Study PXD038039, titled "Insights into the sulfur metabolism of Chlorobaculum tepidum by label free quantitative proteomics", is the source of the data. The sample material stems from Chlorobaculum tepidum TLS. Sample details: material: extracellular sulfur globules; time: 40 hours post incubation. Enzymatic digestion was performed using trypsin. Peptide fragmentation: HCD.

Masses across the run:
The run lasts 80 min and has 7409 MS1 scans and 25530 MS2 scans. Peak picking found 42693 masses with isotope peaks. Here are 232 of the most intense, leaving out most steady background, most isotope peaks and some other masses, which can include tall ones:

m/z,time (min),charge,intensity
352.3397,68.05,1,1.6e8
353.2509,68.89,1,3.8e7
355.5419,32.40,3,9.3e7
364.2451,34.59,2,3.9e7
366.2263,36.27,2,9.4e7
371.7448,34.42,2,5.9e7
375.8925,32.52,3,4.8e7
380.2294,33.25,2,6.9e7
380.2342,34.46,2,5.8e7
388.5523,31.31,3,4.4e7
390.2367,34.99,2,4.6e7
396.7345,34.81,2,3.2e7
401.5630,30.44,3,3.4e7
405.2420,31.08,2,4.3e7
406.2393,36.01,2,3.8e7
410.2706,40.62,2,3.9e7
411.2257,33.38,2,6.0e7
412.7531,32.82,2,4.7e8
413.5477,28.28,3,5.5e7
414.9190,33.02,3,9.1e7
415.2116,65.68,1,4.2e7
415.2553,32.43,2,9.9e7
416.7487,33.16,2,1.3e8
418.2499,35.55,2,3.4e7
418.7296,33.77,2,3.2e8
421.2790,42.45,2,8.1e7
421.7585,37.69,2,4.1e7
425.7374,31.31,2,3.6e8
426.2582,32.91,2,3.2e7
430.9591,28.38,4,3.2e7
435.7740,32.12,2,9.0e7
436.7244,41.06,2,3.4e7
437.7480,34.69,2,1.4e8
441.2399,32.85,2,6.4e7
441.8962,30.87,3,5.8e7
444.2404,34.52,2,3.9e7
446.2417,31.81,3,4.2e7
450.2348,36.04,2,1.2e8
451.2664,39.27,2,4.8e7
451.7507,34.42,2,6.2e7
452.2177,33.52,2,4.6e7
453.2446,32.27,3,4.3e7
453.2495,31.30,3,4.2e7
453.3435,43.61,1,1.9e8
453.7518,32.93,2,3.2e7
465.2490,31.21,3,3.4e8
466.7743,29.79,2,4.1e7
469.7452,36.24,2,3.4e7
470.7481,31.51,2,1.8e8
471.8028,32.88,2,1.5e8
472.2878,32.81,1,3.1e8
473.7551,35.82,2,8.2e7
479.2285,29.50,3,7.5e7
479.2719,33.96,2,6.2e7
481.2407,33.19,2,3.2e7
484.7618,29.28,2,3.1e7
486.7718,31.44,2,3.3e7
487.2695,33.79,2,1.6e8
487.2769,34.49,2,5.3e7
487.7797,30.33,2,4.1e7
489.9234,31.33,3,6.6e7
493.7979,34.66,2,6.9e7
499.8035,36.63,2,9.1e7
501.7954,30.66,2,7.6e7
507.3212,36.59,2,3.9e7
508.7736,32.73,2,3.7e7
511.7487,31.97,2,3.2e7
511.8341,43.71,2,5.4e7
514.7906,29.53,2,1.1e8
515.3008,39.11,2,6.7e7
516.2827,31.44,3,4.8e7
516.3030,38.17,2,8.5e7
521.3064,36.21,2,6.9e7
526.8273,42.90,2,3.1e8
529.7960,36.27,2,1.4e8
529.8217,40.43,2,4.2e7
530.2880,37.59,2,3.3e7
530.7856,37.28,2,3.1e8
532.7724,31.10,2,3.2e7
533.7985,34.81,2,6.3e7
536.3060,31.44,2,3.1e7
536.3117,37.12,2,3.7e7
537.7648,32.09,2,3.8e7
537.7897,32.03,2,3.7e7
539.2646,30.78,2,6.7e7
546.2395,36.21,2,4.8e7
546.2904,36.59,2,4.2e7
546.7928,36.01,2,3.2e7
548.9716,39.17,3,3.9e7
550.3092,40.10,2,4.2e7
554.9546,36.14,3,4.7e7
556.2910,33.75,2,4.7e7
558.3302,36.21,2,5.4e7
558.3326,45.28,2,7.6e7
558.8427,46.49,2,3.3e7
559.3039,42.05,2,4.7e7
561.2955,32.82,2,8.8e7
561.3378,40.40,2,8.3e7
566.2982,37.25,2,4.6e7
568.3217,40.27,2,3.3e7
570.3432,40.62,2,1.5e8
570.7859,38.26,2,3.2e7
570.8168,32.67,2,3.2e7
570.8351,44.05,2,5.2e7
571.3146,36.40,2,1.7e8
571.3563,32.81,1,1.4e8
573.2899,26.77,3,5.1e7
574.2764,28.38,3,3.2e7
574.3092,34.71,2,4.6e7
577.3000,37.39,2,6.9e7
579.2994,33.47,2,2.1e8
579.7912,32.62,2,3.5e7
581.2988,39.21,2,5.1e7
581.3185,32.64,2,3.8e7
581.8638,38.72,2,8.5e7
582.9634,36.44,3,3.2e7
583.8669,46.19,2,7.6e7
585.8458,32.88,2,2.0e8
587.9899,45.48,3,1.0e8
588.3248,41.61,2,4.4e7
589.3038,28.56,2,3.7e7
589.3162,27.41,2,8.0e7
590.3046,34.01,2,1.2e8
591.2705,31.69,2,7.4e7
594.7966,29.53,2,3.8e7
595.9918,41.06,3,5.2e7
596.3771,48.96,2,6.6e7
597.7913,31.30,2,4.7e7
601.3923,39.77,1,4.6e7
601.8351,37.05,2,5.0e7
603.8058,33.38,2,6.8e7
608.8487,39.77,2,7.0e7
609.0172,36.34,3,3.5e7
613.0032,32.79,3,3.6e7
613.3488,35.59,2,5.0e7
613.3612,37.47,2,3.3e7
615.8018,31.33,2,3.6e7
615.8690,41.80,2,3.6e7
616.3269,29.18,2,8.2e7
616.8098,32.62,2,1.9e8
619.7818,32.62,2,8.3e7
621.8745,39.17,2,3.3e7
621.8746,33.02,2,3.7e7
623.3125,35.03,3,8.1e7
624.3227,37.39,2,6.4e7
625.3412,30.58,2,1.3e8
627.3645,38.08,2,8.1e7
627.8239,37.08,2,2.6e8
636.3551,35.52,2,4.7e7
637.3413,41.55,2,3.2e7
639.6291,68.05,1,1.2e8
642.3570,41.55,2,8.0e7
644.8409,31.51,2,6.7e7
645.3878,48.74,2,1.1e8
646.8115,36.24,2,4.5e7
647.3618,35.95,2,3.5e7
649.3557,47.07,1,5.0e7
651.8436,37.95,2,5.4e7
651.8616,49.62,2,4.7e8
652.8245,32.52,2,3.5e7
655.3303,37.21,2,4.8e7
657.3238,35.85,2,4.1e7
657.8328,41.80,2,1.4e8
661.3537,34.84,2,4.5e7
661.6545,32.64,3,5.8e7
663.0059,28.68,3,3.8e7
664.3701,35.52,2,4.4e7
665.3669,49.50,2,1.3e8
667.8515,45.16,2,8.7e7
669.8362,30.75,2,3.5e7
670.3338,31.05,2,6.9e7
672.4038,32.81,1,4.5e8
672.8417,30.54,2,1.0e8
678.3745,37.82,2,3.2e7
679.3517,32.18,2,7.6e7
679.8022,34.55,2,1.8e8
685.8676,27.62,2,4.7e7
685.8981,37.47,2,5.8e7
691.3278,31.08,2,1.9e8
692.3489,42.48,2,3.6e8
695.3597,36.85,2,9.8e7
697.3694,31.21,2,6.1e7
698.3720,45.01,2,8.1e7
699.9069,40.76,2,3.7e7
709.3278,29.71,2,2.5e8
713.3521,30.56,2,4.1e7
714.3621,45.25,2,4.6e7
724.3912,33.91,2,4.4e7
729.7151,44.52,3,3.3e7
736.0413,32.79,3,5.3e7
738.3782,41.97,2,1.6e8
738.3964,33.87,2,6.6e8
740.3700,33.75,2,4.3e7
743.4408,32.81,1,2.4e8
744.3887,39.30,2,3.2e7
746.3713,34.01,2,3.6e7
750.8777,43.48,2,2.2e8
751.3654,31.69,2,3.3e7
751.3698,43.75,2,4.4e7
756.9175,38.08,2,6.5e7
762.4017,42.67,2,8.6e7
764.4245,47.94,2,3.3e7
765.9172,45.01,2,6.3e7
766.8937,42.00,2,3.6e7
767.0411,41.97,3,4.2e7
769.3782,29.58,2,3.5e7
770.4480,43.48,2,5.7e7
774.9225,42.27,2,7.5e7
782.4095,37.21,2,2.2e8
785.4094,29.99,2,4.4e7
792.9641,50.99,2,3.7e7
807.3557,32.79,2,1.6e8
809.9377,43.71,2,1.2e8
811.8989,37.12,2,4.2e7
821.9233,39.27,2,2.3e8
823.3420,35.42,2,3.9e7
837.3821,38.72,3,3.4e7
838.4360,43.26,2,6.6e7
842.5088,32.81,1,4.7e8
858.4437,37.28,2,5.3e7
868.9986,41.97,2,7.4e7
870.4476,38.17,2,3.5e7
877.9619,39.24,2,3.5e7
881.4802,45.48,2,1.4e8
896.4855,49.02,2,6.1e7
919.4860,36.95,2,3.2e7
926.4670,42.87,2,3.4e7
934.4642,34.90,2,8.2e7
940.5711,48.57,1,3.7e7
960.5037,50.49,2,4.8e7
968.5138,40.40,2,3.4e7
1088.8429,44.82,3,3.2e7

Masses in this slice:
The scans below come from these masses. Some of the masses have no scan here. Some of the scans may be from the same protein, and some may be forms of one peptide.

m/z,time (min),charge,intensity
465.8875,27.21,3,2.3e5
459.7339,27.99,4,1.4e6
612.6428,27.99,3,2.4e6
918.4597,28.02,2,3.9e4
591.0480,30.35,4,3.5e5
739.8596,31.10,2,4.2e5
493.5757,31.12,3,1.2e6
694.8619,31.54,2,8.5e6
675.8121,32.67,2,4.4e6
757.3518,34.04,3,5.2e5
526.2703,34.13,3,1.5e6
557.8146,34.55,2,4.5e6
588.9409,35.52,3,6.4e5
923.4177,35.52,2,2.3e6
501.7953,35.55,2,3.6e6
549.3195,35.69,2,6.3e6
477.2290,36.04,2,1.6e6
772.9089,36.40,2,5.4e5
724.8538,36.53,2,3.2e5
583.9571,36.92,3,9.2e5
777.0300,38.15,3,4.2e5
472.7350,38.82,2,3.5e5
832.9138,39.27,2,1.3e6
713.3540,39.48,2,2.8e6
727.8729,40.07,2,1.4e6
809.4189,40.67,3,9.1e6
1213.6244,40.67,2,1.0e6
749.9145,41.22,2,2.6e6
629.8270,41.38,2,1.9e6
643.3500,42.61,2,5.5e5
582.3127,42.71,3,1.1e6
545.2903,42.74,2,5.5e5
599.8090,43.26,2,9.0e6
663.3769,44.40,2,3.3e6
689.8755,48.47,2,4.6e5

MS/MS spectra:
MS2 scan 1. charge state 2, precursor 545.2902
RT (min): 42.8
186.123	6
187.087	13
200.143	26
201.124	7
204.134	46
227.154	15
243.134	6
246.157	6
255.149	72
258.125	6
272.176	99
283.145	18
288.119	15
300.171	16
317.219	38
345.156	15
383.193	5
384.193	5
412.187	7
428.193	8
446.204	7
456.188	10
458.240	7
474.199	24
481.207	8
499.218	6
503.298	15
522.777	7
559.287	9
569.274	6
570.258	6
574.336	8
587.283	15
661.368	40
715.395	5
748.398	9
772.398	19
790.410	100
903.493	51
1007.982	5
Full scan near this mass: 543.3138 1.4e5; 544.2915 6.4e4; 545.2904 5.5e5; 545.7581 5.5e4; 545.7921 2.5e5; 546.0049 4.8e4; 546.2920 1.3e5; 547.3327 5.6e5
Candidates, best first:
1. WLESAWIGK | firm
Interpreted peaks:
y2-H2O: 186.123
y2: 204.134
internal LE: 243.134
internal AW: 258.125
a2: 272.176
internal ESA: 288.119
b2: 300.171
y3: 317.219
internal SAW: 345.156
internal SAWI: 458.240
internal ESAW: 474.199
y4: 503.298
a5: 559.287
b5-H2O: 569.274
y5: 574.336
b5: 587.283
y6: 661.368
y7-H2O: 772.398
y7: 790.410
y8: 903.493

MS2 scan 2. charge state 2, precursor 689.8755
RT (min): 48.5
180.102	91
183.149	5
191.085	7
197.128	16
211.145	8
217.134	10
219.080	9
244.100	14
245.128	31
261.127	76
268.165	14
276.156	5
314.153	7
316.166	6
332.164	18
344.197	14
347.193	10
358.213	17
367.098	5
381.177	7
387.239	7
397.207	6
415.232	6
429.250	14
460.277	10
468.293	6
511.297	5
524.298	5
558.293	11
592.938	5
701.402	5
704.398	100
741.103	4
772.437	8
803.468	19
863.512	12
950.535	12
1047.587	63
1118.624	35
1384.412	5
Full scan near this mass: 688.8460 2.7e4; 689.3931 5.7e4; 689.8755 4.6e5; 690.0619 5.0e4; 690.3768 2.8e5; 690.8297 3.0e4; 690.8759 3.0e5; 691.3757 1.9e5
Candidates, best first:
1. LM[+15.9949]APFVPFIAEK | firm
Interpreted peaks:
internal M[+15.9949]A-CO: 191.085
b2-CH4SO: 197.128
internal PF-CO: 217.134
internal M[+15.9949]A: 219.080
internal PF: 245.128
b2: 261.127
b3-CH4SO: 268.165
y2: 276.156
b3-H2O: 314.153
internal APF: 316.166
b3: 332.164
internal PFV: 344.197
y3: 347.193
internal PFI: 358.213
internal APFV: 415.232
internal PFIA: 429.250
y4: 460.277
y9 2+: 524.298
internal PFIAE: 558.293
internal PFVPFI: 701.402
y6: 704.398
y7: 803.468
y8: 950.535
y9: 1047.587
y10: 1118.624

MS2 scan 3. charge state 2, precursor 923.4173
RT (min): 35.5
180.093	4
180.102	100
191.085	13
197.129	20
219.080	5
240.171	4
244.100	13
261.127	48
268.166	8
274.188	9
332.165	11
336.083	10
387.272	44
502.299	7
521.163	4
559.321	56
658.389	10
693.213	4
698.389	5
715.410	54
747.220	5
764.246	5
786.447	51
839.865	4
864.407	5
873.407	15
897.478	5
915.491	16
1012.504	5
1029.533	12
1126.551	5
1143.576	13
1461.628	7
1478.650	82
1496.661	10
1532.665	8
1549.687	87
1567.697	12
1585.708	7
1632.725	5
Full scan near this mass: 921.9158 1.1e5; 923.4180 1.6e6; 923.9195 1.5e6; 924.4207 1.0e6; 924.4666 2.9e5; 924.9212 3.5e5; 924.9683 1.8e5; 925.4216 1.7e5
Candidates, best first: no reliable match

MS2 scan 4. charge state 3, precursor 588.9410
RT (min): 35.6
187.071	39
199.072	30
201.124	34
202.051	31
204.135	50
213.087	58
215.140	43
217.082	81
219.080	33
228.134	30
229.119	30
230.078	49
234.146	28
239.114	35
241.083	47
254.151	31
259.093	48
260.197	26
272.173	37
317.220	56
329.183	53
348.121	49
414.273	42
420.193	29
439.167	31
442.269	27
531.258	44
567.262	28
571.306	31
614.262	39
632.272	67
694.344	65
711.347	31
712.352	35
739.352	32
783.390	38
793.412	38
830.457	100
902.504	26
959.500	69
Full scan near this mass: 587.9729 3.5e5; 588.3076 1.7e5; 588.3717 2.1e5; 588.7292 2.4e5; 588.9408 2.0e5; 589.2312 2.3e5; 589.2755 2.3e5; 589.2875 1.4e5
Candidates, best first:
1. HTYTEPDQVEDFVGK | good
Interpreted peaks:
y2: 204.135
b2: 239.114
b5-H2O: 614.262
b5: 632.272
y6: 694.344
y7: 793.412

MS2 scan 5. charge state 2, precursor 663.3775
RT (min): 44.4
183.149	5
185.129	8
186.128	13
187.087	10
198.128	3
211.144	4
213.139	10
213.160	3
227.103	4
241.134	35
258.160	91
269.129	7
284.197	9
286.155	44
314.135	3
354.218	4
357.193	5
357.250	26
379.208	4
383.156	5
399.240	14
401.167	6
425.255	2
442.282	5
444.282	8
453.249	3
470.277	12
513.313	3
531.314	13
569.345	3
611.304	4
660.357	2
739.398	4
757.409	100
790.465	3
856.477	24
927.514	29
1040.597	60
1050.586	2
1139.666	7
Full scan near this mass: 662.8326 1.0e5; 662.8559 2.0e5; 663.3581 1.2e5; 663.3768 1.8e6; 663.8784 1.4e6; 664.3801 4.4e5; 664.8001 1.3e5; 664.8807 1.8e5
Candidates, best first:
1. WVLAVPESSPIK | firm
Interpreted peaks:
internal PI-CO: 183.149
internal LA: 185.129
internal PI: 211.144
internal VL: 213.160
internal PE: 227.103
a2: 258.160
internal VLA: 284.197
b2: 286.155
internal PES: 314.135
y3: 357.250
y7 2+: 379.208
b3: 399.240
internal PESS: 401.167
a4: 442.282
y4: 444.282
b4: 470.277
y5: 531.314
b5: 569.345
internal PESSPI: 611.304
y6: 660.357
y7-H2O: 739.398
y7: 757.409
y8: 856.477
y9: 927.514
y10: 1040.597
y11: 1139.666

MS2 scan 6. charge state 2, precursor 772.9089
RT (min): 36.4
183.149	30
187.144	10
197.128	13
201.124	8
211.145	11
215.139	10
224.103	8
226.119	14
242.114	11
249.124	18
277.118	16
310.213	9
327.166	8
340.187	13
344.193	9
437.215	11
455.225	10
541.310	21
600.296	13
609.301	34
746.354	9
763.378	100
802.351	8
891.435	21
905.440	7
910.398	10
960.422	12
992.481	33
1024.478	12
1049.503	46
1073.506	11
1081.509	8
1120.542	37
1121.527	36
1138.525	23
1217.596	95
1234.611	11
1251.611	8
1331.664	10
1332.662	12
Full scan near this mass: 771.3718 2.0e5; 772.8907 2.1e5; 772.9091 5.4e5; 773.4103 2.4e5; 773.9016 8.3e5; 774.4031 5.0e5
Candidates, best first:
1. LTIPAGTQPNTM[+31.9898]LR | good
Interpreted peaks:
internal IP-CO: 183.149
a2: 187.144
b2-H2O: 197.128
internal IP: 211.145
b2: 215.139
internal QP: 226.119
b3-H2O: 310.213
internal TQP: 327.166
y7-H2O 2+: 437.215
internal PAGTQ: 455.225
y11-H2O 2+: 600.296
y11 2+: 609.301
y6-NH3: 746.354
y6: 763.378
y7: 891.435
y8: 992.481
y9: 1049.503
y10: 1120.542
y11: 1217.596

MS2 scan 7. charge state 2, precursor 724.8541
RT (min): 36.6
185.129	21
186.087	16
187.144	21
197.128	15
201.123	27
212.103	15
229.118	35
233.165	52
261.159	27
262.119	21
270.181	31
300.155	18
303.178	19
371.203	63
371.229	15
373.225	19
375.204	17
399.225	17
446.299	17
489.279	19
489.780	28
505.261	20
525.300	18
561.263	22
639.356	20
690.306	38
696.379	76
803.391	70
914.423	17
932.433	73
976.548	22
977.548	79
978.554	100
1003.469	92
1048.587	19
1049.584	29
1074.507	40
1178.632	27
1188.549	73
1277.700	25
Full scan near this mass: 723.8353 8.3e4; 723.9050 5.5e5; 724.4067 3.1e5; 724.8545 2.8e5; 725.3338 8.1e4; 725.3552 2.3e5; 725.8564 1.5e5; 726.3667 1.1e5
Candidates, best first:
1. LFNAAEIEEEQR | firm
Interpreted peaks:
a2: 233.165
b2: 261.159
y2: 303.178
b3: 375.204
y4: 561.263
y5: 690.306
y6: 803.391
y7-H2O: 914.423
y7: 932.433
y8: 1003.469
y9: 1074.507
y10: 1188.549

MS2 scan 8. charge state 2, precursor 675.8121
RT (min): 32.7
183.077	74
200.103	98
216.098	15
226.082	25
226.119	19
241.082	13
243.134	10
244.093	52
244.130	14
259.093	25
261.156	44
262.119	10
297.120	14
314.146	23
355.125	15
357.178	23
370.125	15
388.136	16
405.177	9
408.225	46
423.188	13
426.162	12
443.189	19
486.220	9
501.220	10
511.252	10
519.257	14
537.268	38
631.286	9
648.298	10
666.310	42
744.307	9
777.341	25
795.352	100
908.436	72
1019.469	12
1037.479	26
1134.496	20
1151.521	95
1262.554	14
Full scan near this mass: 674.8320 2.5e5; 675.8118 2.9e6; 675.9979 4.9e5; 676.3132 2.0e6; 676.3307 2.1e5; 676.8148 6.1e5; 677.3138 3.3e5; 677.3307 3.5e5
Candidates, best first:
1. AQNEIEEEFNK | firm
Interpreted peaks:
b2-NH3: 183.077
b2: 200.103
internal NE-CO: 216.098
internal NE-H2O: 226.082
internal EE-H2O: 241.082
internal EI: 243.134
internal NE: 244.093
y2-NH3: 244.130
internal EE: 259.093
y2: 261.156
internal FN: 262.119
b3-NH3: 297.120
b3: 314.146
internal NEI: 357.178
internal EEE-H2O: 370.125
internal EEE: 388.136
y3: 408.225
b4-NH3: 426.162
b4: 443.189
internal NEIE: 486.220
internal EIEE: 501.220
y4-H2O: 519.257
y4: 537.268
y10-H2O 2+: 631.286
y5-H2O: 648.298
y5: 666.310
y6-H2O: 777.341
y6: 795.352
y7: 908.436
y8-H2O: 1019.469
y8: 1037.479
y9-NH3: 1134.496
y9: 1151.521
y10-NH3: 1262.554

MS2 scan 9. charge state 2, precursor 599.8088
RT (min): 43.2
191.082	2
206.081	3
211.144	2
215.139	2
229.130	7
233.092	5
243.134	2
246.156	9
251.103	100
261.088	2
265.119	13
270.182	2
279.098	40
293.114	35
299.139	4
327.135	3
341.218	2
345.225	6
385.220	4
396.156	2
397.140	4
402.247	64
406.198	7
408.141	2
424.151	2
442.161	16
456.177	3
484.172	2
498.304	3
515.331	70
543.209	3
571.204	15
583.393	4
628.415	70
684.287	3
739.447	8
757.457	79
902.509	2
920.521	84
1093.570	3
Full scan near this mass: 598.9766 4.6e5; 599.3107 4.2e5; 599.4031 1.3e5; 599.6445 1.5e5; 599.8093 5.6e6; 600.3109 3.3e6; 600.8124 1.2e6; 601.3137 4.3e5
Candidates, best first:
1. DYYEILGVAR | firm
Interpreted peaks:
internal EI-CO: 215.139
y2-NH3: 229.130
internal EI: 243.134
y2: 246.156
a2: 251.103
b2-H2O: 261.088
internal YE-CO: 265.119
internal LGV: 270.182
b2: 279.098
internal YE: 293.114
internal YY-CO: 299.139
internal YY: 327.135
internal LGVA: 341.218
y3: 345.225
y4-NH3: 385.220
y4: 402.247
internal YEI: 406.198
b3-H2O: 424.151
b3: 442.161
internal YYE: 456.177
y5-NH3: 498.304
y5: 515.331
a4: 543.209
b4: 571.204
y6: 628.415
b5: 684.287
y7-H2O: 739.447
y7: 757.457
y8-H2O: 902.509
y8: 920.521

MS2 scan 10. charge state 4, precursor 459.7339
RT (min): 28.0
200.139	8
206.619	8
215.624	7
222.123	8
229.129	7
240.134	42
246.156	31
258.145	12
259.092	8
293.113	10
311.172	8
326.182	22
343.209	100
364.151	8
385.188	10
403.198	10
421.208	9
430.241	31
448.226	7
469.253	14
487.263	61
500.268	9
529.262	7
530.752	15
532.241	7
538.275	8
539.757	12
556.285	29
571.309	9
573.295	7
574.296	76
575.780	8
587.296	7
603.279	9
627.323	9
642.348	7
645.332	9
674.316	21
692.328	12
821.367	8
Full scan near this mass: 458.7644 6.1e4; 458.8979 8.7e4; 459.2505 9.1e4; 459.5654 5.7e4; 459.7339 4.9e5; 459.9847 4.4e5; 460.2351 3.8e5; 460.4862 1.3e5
Candidates, best first:
1. EKYEAAKEELASGSPAR | firm
Interpreted peaks:
internal AK: 200.139
y4-H2O 2+: 206.619
y4 2+: 215.624
y2-NH3: 229.129
b2-H2O: 240.134
y2: 246.156
b2: 258.145
internal EE: 259.092
internal YE: 293.113
y3-NH3: 326.182
y3: 343.209
internal YEA: 364.151
b3-H2O: 403.198
b3: 421.208
y4: 430.241
y5-H2O: 469.253
y5: 487.263
internal KEEL: 500.268
b9-H2O 2+: 530.752
b4-H2O: 532.241
b9 2+: 539.757
y6-H2O: 556.285
y6: 574.296
b10-H2O 2+: 587.296
b5-H2O: 603.279
y7-H2O: 627.323
y7: 645.332
b6-H2O: 674.316
b6: 692.328

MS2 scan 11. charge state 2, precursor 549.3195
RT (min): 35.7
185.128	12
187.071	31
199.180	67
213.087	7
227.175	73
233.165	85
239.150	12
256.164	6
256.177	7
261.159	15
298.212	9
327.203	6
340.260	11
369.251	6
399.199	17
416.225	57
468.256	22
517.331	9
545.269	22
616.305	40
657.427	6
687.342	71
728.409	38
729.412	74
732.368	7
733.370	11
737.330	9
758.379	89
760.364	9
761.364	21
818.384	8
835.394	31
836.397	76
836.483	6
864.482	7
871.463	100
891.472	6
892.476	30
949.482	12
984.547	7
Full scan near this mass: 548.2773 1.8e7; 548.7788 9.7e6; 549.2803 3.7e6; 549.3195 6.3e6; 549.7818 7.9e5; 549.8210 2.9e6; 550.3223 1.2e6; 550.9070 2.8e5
Candidates, best first:
1. ILLAAAEPGSR | firm
Interpreted peaks:
internal LA: 185.128
a2: 199.180
b2: 227.175
internal LAA: 256.164
internal LLA: 298.212
internal LAAA: 327.203
b3: 340.260
internal LLAA: 369.251
y4-NH3: 399.199
y4: 416.225
y5: 545.269
y6: 616.305
y7: 687.342
y8: 758.379
b9: 836.483
y9: 871.463
y10: 984.547

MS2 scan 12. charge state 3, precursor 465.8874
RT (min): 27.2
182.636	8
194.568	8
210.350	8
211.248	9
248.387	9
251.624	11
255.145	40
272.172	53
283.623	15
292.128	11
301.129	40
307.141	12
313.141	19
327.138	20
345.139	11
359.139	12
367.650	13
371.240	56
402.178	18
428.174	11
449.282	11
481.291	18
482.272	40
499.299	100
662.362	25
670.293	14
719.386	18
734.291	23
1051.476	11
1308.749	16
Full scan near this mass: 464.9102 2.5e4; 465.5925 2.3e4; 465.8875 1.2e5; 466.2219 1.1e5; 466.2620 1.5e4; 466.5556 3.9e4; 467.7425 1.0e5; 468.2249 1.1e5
Candidates, best first:
1. YHTM[+15.9949]QGYQVPR | firm
Interpreted peaks:
y2-NH3: 255.145
y2: 272.172
internal YQ: 292.128
b2: 301.129
b6-NH3 2+: 359.139
b6 2+: 367.650
y3: 371.240
b3: 402.178
y4-H2O: 481.291
y4-NH3: 482.272
y4: 499.299
y5: 662.362
b6-CH4SO: 670.293
y6: 719.386
b6: 734.291

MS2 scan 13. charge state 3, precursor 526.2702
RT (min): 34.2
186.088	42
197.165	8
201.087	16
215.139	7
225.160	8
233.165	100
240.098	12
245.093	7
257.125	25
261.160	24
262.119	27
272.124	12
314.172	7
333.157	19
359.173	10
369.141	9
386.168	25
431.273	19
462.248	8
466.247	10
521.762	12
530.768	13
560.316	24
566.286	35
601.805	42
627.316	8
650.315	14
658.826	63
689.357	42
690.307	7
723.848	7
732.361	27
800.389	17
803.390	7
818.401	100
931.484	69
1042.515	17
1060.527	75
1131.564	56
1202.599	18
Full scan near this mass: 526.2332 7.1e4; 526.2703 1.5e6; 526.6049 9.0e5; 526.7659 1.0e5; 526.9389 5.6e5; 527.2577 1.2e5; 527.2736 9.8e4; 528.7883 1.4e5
Compared with scan 7, this peptide measures about 128.10 Da heavier. Shared peaks include scan 7's b2. Moved by the same mass: scan 7's y2 to 431.273 (y3 here), y4 to 689.357 (y5 here), y5 to 818.401 (y6 here), y6 to 931.484 (y7 here), y7 to 1060.527 (y8 here).
Candidates, best first:
1. LFNAAEIEEEQRK | firm
Interpreted peaks:
internal NA: 186.088
internal AE: 201.087
a2: 233.165
internal NAA: 257.125
b2: 261.160
internal FN: 262.119
internal AAE: 272.124
internal AEI: 314.172
internal FNA: 333.157
internal NAAE: 386.168
y3: 431.273
y7 2+: 466.247
y8-H2O 2+: 521.762
y8 2+: 530.768
y4: 560.316
y9 2+: 566.286
y10 2+: 601.805
y11-NH3 2+: 650.315
y11 2+: 658.826
y5: 689.357
y12-NH3 2+: 723.848
y12 2+: 732.361
y6-H2O: 800.389
y6: 818.401
y7: 931.484
y8-H2O: 1042.515
y8: 1060.527
y9: 1131.564
y10: 1202.599

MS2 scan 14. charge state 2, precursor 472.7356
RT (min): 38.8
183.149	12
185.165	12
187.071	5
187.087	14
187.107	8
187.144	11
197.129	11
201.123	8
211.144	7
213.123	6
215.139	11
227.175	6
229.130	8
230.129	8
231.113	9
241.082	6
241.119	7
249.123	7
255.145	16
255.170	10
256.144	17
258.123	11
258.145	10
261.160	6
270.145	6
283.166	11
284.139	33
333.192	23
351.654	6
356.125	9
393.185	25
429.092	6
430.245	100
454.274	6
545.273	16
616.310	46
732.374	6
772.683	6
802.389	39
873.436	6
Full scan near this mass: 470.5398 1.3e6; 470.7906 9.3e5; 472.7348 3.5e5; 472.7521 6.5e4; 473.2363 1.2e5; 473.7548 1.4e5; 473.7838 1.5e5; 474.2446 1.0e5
Candidates, best first:
1. AAWADPWK | firm
Interpreted peaks:
internal AD: 187.071
internal AW-CO: 230.129
internal PW-CO: 256.144
internal AW: 258.123
internal PW: 284.139
y2: 333.192
y6-NH3 2+: 393.185
y3: 430.245
y4: 545.273
y5: 616.310
y6: 802.389

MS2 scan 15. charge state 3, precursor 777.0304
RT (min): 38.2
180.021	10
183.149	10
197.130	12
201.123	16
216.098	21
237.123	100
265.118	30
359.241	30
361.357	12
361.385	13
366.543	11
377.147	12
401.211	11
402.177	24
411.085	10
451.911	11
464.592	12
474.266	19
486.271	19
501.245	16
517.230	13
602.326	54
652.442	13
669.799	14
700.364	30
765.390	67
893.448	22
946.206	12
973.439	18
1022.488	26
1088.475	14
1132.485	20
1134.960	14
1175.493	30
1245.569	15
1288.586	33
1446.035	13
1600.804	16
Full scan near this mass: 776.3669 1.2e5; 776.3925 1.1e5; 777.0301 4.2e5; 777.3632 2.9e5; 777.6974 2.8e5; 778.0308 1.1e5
Candidates, best first:
1. SKGNVVDPFESM[+15.9949]EQYGADAIR | good
Interpreted peaks:
y3: 359.241
y4: 474.266
b5: 486.271
y6: 602.326
b7: 700.364
y7: 765.390
y8: 893.448
y9: 1022.488

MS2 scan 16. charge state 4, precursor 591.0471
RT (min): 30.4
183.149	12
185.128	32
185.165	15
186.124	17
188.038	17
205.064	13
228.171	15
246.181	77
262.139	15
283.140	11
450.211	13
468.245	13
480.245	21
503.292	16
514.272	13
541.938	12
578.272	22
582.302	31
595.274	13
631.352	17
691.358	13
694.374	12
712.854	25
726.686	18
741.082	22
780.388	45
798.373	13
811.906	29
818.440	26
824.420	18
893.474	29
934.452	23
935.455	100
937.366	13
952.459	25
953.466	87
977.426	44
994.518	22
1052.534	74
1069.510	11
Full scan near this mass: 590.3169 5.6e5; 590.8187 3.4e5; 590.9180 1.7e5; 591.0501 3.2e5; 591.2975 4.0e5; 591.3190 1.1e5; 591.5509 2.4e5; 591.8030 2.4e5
Candidates, best first: unassigned

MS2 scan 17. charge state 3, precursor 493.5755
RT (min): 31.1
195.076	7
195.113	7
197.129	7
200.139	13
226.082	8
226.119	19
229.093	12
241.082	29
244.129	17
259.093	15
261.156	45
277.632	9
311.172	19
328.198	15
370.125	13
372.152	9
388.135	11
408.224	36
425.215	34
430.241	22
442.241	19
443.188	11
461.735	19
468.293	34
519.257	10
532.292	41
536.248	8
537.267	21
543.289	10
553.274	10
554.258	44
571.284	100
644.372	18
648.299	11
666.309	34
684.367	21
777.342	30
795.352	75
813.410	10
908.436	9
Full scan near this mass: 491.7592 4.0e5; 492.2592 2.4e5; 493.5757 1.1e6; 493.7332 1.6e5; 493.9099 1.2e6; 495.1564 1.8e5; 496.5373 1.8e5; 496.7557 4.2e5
Against scan 8, the neutral mass is about 128.10 Da heavier. The peaks in common include that scan's y2, y3, y4, y5, y6 and y7. Moved by the same mass: scan 8's b2 to 328.198 (b3 here), b3 to 442.241 (b4 here), b4 to 571.284 (b5 here).
Candidates, best first:
1. KAQNEIEEEFNK | firm
Interpreted peaks:
b2: 200.139
internal EE-H2O: 241.082
y2-NH3: 244.129
internal EE: 259.093
y2: 261.156
b5-NH3 2+: 277.632
b3-NH3: 311.172
b3: 328.198
internal EEE-H2O: 370.125
internal QNE: 372.152
internal EEE: 388.135
y3: 408.224
b4-NH3: 425.215
b4: 442.241
internal AQNE: 443.188
y4-H2O: 519.257
b9 2+: 536.248
y4: 537.267
a5: 543.289
b5-H2O: 553.274
b5-NH3: 554.258
b5: 571.284
y5-H2O: 648.299
y5: 666.309
b6: 684.367
y6-H2O: 777.342
y6: 795.352
b7: 813.410
y7: 908.436

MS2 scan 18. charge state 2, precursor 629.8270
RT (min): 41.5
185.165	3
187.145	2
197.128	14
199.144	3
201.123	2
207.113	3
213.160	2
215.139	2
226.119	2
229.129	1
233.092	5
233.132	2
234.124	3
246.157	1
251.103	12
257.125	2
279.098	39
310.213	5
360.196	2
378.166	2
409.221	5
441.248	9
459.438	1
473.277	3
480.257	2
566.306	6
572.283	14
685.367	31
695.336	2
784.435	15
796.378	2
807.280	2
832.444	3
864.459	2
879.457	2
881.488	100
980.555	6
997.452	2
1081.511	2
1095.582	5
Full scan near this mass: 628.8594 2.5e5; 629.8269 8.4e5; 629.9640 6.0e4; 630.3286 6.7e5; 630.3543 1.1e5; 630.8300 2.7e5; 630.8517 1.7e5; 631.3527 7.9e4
Candidates, best first:
1. YDVPVIYYAR | firm
Interpreted peaks:
internal VI-CO: 185.165
internal VP: 197.128
internal VI: 213.160
y2-NH3: 229.129
y2: 246.157
a2: 251.103
b2: 279.098
internal PVI: 310.213
b3: 378.166
y3: 409.221
y7 2+: 441.248
internal PVIY: 473.277
y4: 572.283
y5: 685.367
y6: 784.435
y7-NH3: 864.459
y7: 881.488
y8: 980.555
y9: 1095.582

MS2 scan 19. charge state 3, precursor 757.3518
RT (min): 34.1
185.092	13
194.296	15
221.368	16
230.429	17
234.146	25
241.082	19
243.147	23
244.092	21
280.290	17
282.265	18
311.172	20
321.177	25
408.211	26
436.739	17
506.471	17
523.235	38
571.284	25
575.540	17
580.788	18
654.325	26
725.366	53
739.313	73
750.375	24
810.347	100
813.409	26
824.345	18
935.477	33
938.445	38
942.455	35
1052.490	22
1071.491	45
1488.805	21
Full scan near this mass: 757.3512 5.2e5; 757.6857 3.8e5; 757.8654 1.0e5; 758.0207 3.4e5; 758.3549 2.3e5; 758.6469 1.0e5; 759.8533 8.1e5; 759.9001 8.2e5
Relative to scan 17, this peptide measures about 791.33 Da heavier. The peaks in common include scan 17's b5 and b7. Moved by the same mass: that scan's y2 to 1052.490 (y10 here).
Candidates, best first:
1. KAQNEIEEEFNKATDDSSSK | firm
Interpreted peaks:
y2: 234.146
internal NK: 243.147
internal NE: 244.092
b3-NH3: 311.172
y3: 321.177
y4: 408.211
y5: 523.235
b5: 571.284
y7: 739.313
y8: 810.347
b7: 813.409
y9: 938.445
b8: 942.455
y10: 1052.490
b9: 1071.491

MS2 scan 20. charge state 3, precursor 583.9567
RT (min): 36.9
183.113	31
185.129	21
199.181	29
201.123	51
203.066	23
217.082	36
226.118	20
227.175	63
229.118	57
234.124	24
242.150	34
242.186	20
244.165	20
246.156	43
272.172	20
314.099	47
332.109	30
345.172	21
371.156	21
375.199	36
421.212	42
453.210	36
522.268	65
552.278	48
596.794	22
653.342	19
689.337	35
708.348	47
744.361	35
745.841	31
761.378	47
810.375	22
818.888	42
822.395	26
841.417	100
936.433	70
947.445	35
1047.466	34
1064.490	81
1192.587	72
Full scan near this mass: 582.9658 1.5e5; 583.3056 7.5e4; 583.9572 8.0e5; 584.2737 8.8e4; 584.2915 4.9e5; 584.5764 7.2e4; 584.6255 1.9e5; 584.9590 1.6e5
Candidates, best first:
1. IDSEIKQNNWFEAR | firm
Interpreted peaks:
a2: 201.123
internal DS: 203.066
internal SE: 217.082
b2: 229.118
internal IK: 242.186
y2: 246.156
internal DSE-H2O: 314.099
internal DSE: 332.109
y3: 375.199
y4: 522.268
y9 2+: 596.794
y10 2+: 653.342
y5: 708.348
y12 2+: 761.378
y13-NH3 2+: 810.375
y13 2+: 818.888
y6: 822.395
y7: 936.433
y8-NH3: 1047.466
y8: 1064.490
y9: 1192.587

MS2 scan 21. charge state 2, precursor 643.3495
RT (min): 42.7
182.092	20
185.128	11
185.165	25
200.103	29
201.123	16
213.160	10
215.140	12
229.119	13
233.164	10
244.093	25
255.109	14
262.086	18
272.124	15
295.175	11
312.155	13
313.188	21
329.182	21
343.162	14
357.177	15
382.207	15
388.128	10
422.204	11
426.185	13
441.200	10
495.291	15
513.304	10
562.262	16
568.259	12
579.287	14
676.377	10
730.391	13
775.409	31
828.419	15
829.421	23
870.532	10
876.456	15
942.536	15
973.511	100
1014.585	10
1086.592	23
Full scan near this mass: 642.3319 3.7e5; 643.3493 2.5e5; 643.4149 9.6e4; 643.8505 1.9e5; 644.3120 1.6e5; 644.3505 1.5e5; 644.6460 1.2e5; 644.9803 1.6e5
Candidates, best first:
1. QALPTWTEALR | good
Interpreted peaks:
b2-H2O: 182.092
b2: 200.103
b3-H2O: 295.175
b3: 313.188
y6: 775.409
y7: 876.456
y8: 973.511
y9: 1086.592

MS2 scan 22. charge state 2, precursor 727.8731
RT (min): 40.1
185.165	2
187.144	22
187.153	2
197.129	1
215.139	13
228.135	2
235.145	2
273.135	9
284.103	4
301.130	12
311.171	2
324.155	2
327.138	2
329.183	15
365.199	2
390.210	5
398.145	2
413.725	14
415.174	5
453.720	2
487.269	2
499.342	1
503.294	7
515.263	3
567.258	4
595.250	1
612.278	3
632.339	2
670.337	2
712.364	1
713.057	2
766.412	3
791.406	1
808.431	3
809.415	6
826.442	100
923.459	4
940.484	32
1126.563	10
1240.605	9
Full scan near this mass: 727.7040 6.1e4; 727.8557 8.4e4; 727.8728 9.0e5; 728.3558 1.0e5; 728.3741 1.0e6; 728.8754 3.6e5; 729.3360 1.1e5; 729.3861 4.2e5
Candidates, best first:
1. TINWNPPEIGTGR | firm
Interpreted peaks:
a2: 187.144
b2-H2O: 197.129
b2: 215.139
internal IN: 228.135
internal NW-CO: 273.135
internal NW: 301.130
b3-H2O: 311.171
internal PPE: 324.155
b3: 329.183
y7 2+: 365.199
y4: 390.210
y8 2+: 413.725
internal NWN: 415.174
a4: 487.269
y5: 503.294
b4: 515.263
b5-NH3: 612.278
y6: 632.339
y7-NH3: 712.364
y8-H2O: 808.431
y8-NH3: 809.415
y8: 826.442
y9-NH3: 923.459
y9: 940.484
y10: 1126.563
y11: 1240.605

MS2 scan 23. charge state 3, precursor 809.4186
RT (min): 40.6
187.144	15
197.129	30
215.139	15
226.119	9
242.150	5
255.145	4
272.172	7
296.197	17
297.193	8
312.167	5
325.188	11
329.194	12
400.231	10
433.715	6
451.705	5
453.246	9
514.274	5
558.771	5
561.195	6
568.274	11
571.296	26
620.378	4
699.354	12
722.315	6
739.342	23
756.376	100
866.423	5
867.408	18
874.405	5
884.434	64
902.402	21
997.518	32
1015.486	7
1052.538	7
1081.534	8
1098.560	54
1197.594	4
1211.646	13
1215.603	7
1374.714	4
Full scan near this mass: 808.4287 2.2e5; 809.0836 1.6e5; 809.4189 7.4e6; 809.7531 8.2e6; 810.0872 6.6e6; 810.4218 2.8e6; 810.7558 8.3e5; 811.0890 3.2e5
Candidates, best first:
1. ITVPAGVQDGNYLTLQGQGNAGPR | firm
Interpreted peaks:
a2: 187.144
b2-H2O: 197.129
b2: 215.139
internal PAG: 226.119
internal LQ: 242.150
y2-NH3: 255.145
y2: 272.172
b3-H2O: 296.197
y3-NH3: 312.167
internal VPAG: 325.188
y3: 329.194
y4: 400.231
internal PAGVQ: 453.246
y5: 514.274
internal PAGVQD: 568.274
y6: 571.296
b7-H2O: 620.378
y7: 699.354
y8-NH3: 739.342
y8: 756.376
y9-NH3: 867.408
y9: 884.434
y10: 997.518
b11: 1052.538
y11-NH3: 1081.534
y11: 1098.560
b12-H2O: 1197.594
y12: 1211.646
b12: 1215.603
y13: 1374.714

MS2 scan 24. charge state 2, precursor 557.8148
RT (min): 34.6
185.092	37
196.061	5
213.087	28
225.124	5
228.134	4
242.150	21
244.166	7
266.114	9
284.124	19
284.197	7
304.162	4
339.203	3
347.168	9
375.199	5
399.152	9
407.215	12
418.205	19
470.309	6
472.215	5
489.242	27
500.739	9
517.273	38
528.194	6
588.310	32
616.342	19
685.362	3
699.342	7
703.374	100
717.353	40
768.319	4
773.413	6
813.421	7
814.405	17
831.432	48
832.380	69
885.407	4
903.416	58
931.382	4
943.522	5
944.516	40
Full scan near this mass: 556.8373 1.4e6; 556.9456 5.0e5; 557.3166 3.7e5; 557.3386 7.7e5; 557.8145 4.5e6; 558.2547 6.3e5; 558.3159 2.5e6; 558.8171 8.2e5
Candidates, best first:
1. AVLQSVVAGDR | firm
Interpreted peaks:
internal VAG: 228.134
internal LQ: 242.150
b3: 284.197
y3: 347.168
y8-H2O 2+: 407.215
y4: 418.205
y5: 517.273
y6: 616.342
y7-H2O: 685.362
y7: 703.374
y8-H2O: 813.421
y8-NH3: 814.405
y8: 831.432
y9: 944.516

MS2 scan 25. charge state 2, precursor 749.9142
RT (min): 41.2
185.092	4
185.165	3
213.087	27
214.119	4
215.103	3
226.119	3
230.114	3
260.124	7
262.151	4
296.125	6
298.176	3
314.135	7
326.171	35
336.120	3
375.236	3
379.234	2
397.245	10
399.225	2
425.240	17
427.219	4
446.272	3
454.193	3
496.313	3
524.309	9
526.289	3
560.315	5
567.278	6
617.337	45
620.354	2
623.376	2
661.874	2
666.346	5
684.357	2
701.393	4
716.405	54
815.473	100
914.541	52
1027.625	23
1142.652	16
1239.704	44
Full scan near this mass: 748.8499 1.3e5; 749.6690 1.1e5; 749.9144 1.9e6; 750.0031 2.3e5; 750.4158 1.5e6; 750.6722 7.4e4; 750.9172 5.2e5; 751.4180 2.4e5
Candidates, best first:
1. SATPDLVVVGNAISR | firm
Interpreted peaks:
internal PD-CO: 185.092
internal PD: 213.087
b3: 260.124
y2: 262.151
internal TPD-H2O: 296.125
internal TPD: 314.135
internal PDL: 326.171
y3: 375.236
internal PDLV: 425.240
internal TPDL: 427.219
y4: 446.272
b5-H2O: 454.193
internal PDLVV: 524.309
y5: 560.315
b6-H2O: 567.278
y6: 617.337
y12 2+: 620.354
internal PDLVVV: 623.376
y13-H2O 2+: 661.874
b7-H2O: 666.346
b7: 684.357
y7: 716.405
y8: 815.473
y9: 914.541
y10: 1027.625
y11: 1142.652
y12: 1239.704

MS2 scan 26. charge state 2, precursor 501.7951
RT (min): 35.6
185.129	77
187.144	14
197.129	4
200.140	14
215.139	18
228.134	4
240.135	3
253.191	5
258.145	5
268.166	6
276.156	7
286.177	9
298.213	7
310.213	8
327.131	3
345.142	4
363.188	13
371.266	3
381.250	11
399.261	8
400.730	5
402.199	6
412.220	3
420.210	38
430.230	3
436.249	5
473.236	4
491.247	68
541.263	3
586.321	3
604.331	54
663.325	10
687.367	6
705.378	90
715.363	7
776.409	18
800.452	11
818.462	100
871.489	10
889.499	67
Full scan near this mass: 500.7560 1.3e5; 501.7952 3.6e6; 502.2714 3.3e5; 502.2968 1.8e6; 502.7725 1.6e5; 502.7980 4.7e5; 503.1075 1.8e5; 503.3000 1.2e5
Candidates, best first:
1. IALTIAGSEK | firm
Interpreted peaks:
b2: 185.129
internal LT-CO: 187.144
internal LT-H2O: 197.129
internal LT: 215.139
y2-H2O: 258.145
internal ALT-H2O: 268.166
y2: 276.156
internal ALT: 286.177
b3: 298.213
internal AGSE: 345.142
y3: 363.188
a4: 371.266
b4-H2O: 381.250
b4: 399.261
y8-H2O 2+: 400.730
y4-H2O: 402.199
y4: 420.210
y9-H2O 2+: 436.249
y5-H2O: 473.236
y5: 491.247
y6-H2O: 586.321
y6: 604.331
y7-H2O: 687.367
y7: 705.378
y8-H2O: 800.452
y8: 818.462
y9-H2O: 871.489
y9: 889.499

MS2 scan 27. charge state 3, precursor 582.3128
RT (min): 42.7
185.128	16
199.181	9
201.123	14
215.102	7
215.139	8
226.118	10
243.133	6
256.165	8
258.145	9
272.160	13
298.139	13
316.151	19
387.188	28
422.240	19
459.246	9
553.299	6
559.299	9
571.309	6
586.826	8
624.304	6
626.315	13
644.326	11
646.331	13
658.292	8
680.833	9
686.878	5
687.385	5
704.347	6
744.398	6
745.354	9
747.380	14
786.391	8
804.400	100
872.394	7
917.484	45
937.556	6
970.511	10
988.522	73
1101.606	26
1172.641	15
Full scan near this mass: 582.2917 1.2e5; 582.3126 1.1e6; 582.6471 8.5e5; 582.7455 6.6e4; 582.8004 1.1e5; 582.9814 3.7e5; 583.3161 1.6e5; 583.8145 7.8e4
Candidates, best first:
1. TGVDSLAIAIGTSHGAFK | firm
Interpreted peaks:
internal LA: 185.128
internal SL: 201.123
internal VD: 215.102
internal AIA: 256.165
b3: 258.145
internal SLA: 272.160
internal DSL-H2O: 298.139
internal DSL: 316.151
internal DSLA: 387.188
y4: 422.240
y9 2+: 459.246
y5: 559.299
y12 2+: 586.826
b7-H2O: 626.315
b7: 644.326
y6: 646.331
y14 2+: 686.878
y14 2+ M+1: 687.385
y15 2+: 744.398
y7: 747.380
y8-H2O: 786.391
y8: 804.400
y9: 917.484
y10-H2O: 970.511
y10: 988.522
y11: 1101.606
y12: 1172.641

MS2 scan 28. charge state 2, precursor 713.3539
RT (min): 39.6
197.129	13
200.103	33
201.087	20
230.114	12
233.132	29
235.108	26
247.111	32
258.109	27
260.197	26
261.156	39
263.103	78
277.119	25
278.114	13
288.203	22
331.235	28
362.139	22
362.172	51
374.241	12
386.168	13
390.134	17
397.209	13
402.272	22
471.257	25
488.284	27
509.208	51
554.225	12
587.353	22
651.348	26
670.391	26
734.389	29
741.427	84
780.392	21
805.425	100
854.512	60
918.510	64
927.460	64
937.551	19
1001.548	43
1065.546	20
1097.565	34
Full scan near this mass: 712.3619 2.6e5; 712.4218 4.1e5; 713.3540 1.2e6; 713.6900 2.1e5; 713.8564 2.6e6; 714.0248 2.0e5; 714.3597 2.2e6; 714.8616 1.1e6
Candidates, best first:
1. AGAEGIFEYNINK | firm
Interpreted peaks:
b3: 200.103
internal GAE: 258.109
y2: 261.156
y3: 374.241
b5: 386.168
y4-NH3: 471.257
y4: 488.284
internal FEYN: 554.225
y5: 651.348
y6: 780.392
y7: 927.460
y9: 1097.565
Another precursor seems to contribute: FDVM[+15.9949]IAM[+15.9949]NAAALK, charge 2, m/z 713.86; its peaks: y2 260.197, b2 263.103, y3 331.235, b3 362.172, y4 402.272, b4 509.208, y6 587.353, y7 734.389, y8 805.425, y9 918.510, y10 1065.546

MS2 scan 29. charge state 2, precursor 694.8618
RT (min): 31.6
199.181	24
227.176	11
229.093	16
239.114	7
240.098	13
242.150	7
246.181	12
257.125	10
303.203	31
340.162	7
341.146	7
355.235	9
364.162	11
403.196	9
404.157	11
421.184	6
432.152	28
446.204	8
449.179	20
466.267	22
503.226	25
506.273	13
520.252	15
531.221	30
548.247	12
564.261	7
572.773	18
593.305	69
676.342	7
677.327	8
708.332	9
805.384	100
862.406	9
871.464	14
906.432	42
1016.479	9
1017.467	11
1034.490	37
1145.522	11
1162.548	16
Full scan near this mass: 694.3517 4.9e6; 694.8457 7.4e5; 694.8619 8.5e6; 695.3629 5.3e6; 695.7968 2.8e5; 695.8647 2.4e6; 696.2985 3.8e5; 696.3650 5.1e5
Candidates, best first:
1. LLQQTPDSPYAR | firm
Interpreted peaks:
a2: 199.181
b2: 227.176
internal LQ: 242.150
internal QQ: 257.125
b3: 355.235
y7 2+: 403.196
b4-NH3: 466.267
y4: 506.273
y10-H2O 2+: 572.773
y5: 593.305
y6: 708.332
y7: 805.384
y8: 906.432
y9-H2O: 1016.479
y9-NH3: 1017.467
y9: 1034.490
y10-NH3: 1145.522
y10: 1162.548

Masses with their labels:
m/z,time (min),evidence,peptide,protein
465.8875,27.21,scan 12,YHTM[+15.9949]QGYQVPR,ileS
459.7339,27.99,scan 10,EKYEAAKEELASGSPAR,Outer membrane lipoprotein BamD-like domain-containing protein (Q8KGF1)
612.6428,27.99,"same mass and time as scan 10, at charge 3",EKYEAAKEELASGSPAR,Outer membrane lipoprotein BamD-like domain-containing protein (Q8KGF1)
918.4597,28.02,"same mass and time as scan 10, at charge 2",EKYEAAKEELASGSPAR,Outer membrane lipoprotein BamD-like domain-containing protein (Q8KGF1)
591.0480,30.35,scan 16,no label,-
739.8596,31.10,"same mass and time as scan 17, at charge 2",KAQNEIEEEFNK,tatA
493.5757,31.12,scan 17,KAQNEIEEEFNK,tatA
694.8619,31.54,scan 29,LLQQTPDSPYAR,Outer membrane lipoprotein BamD-like domain-containing protein (Q8KGF1)
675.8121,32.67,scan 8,AQNEIEEEFNK,tatA
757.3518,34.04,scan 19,KAQNEIEEEFNKATDDSSSK,tatA
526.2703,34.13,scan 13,LFNAAEIEEEQRK,ileS
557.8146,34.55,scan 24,AVLQSVVAGDR,Uncharacterized protein (Q8KDY2)
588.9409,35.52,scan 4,HTYTEPDQVEDFVGK,fbaA
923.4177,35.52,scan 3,no label,-
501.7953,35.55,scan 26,IALTIAGSEK,ileS
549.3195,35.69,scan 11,ILLAAAEPGSR,ileS
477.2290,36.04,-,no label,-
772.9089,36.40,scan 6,LTIPAGTQPNTM[+31.9898]LR,dnaJ
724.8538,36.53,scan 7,LFNAAEIEEEQR,ileS
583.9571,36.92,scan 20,IDSEIKQNNWFEAR,Outer membrane lipoprotein BamD-like domain-containing protein (Q8KGF1)
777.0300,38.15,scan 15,SKGNVVDPFESM[+15.9949]EQYGADAIR,ileS
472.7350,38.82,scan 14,AAWADPWK,hisG
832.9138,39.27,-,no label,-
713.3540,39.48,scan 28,AGAEGIFEYNINK,hisG
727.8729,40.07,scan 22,TINWNPPEIGTGR,ileS
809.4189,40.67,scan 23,ITVPAGVQDGNYLTLQGQGNAGPR,dnaJ
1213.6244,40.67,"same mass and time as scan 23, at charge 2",ITVPAGVQDGNYLTLQGQGNAGPR,dnaJ
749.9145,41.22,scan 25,SATPDLVVVGNAISR,mpl
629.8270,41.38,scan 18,YDVPVIYYAR,ileS
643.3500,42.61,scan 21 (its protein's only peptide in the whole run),QALPTWTEALR,IrrE N-terminal-like domain-containing protein (Q8KAB3) (rests on one peptide)
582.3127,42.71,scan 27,TGVDSLAIAIGTSHGAFK,fbaA
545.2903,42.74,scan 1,WLESAWIGK,Outer membrane lipoprotein BamD-like domain-containing protein (Q8KGF1)
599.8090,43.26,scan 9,DYYEILGVAR,dnaJ
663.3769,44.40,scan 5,WVLAVPESSPIK,hisG
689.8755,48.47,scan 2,LM[+15.9949]APFVPFIAEK,ileS

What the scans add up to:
- Scans 1, 10, 20 and 29: 4 peptides of Outer membrane lipoprotein BamD-like domain-containing protein (CT0017, Q8KGF1). These scans cover residues 178-189, 257-273 and 322-344 of its 382 residues.
- Scans 2, 7, 11, 12, 13, 15, 18, 22 and 26: 9 peptides of Isoleucine--tRNA ligase (ileS, Q8KFL5). These scans cover residues 74-84, 405-414, 434-446, 628-648, 662-674, 787-798, 864-874 and 1023-1032 of its 1084 residues.
- Scans 4 and 27: 2 peptides of fructose-bisphosphate aldolase (fbaA, Q8KDJ7). These scans cover residues 164-196 of its 323 residues.
- Scans 5, 14 and 28: 3 peptides of ATP phosphoribosyltransferase (hisG, Q8KB10). These scans cover residues 101-112, 194-201 and 278-290 of its 293 residues.
- Scans 6, 9 and 23: 3 peptides of Chaperone protein DnaJ (dnaJ, Q8KCD8). These scans cover residues 4-13, 245-268 and 322-335 of its 403 residues.
- Scans 8, 17 and 19: 3 peptides of Sec-independent protein translocase protein TatA (tatA, Q8KC14). These scans cover residues 41-60 of its 67 residues.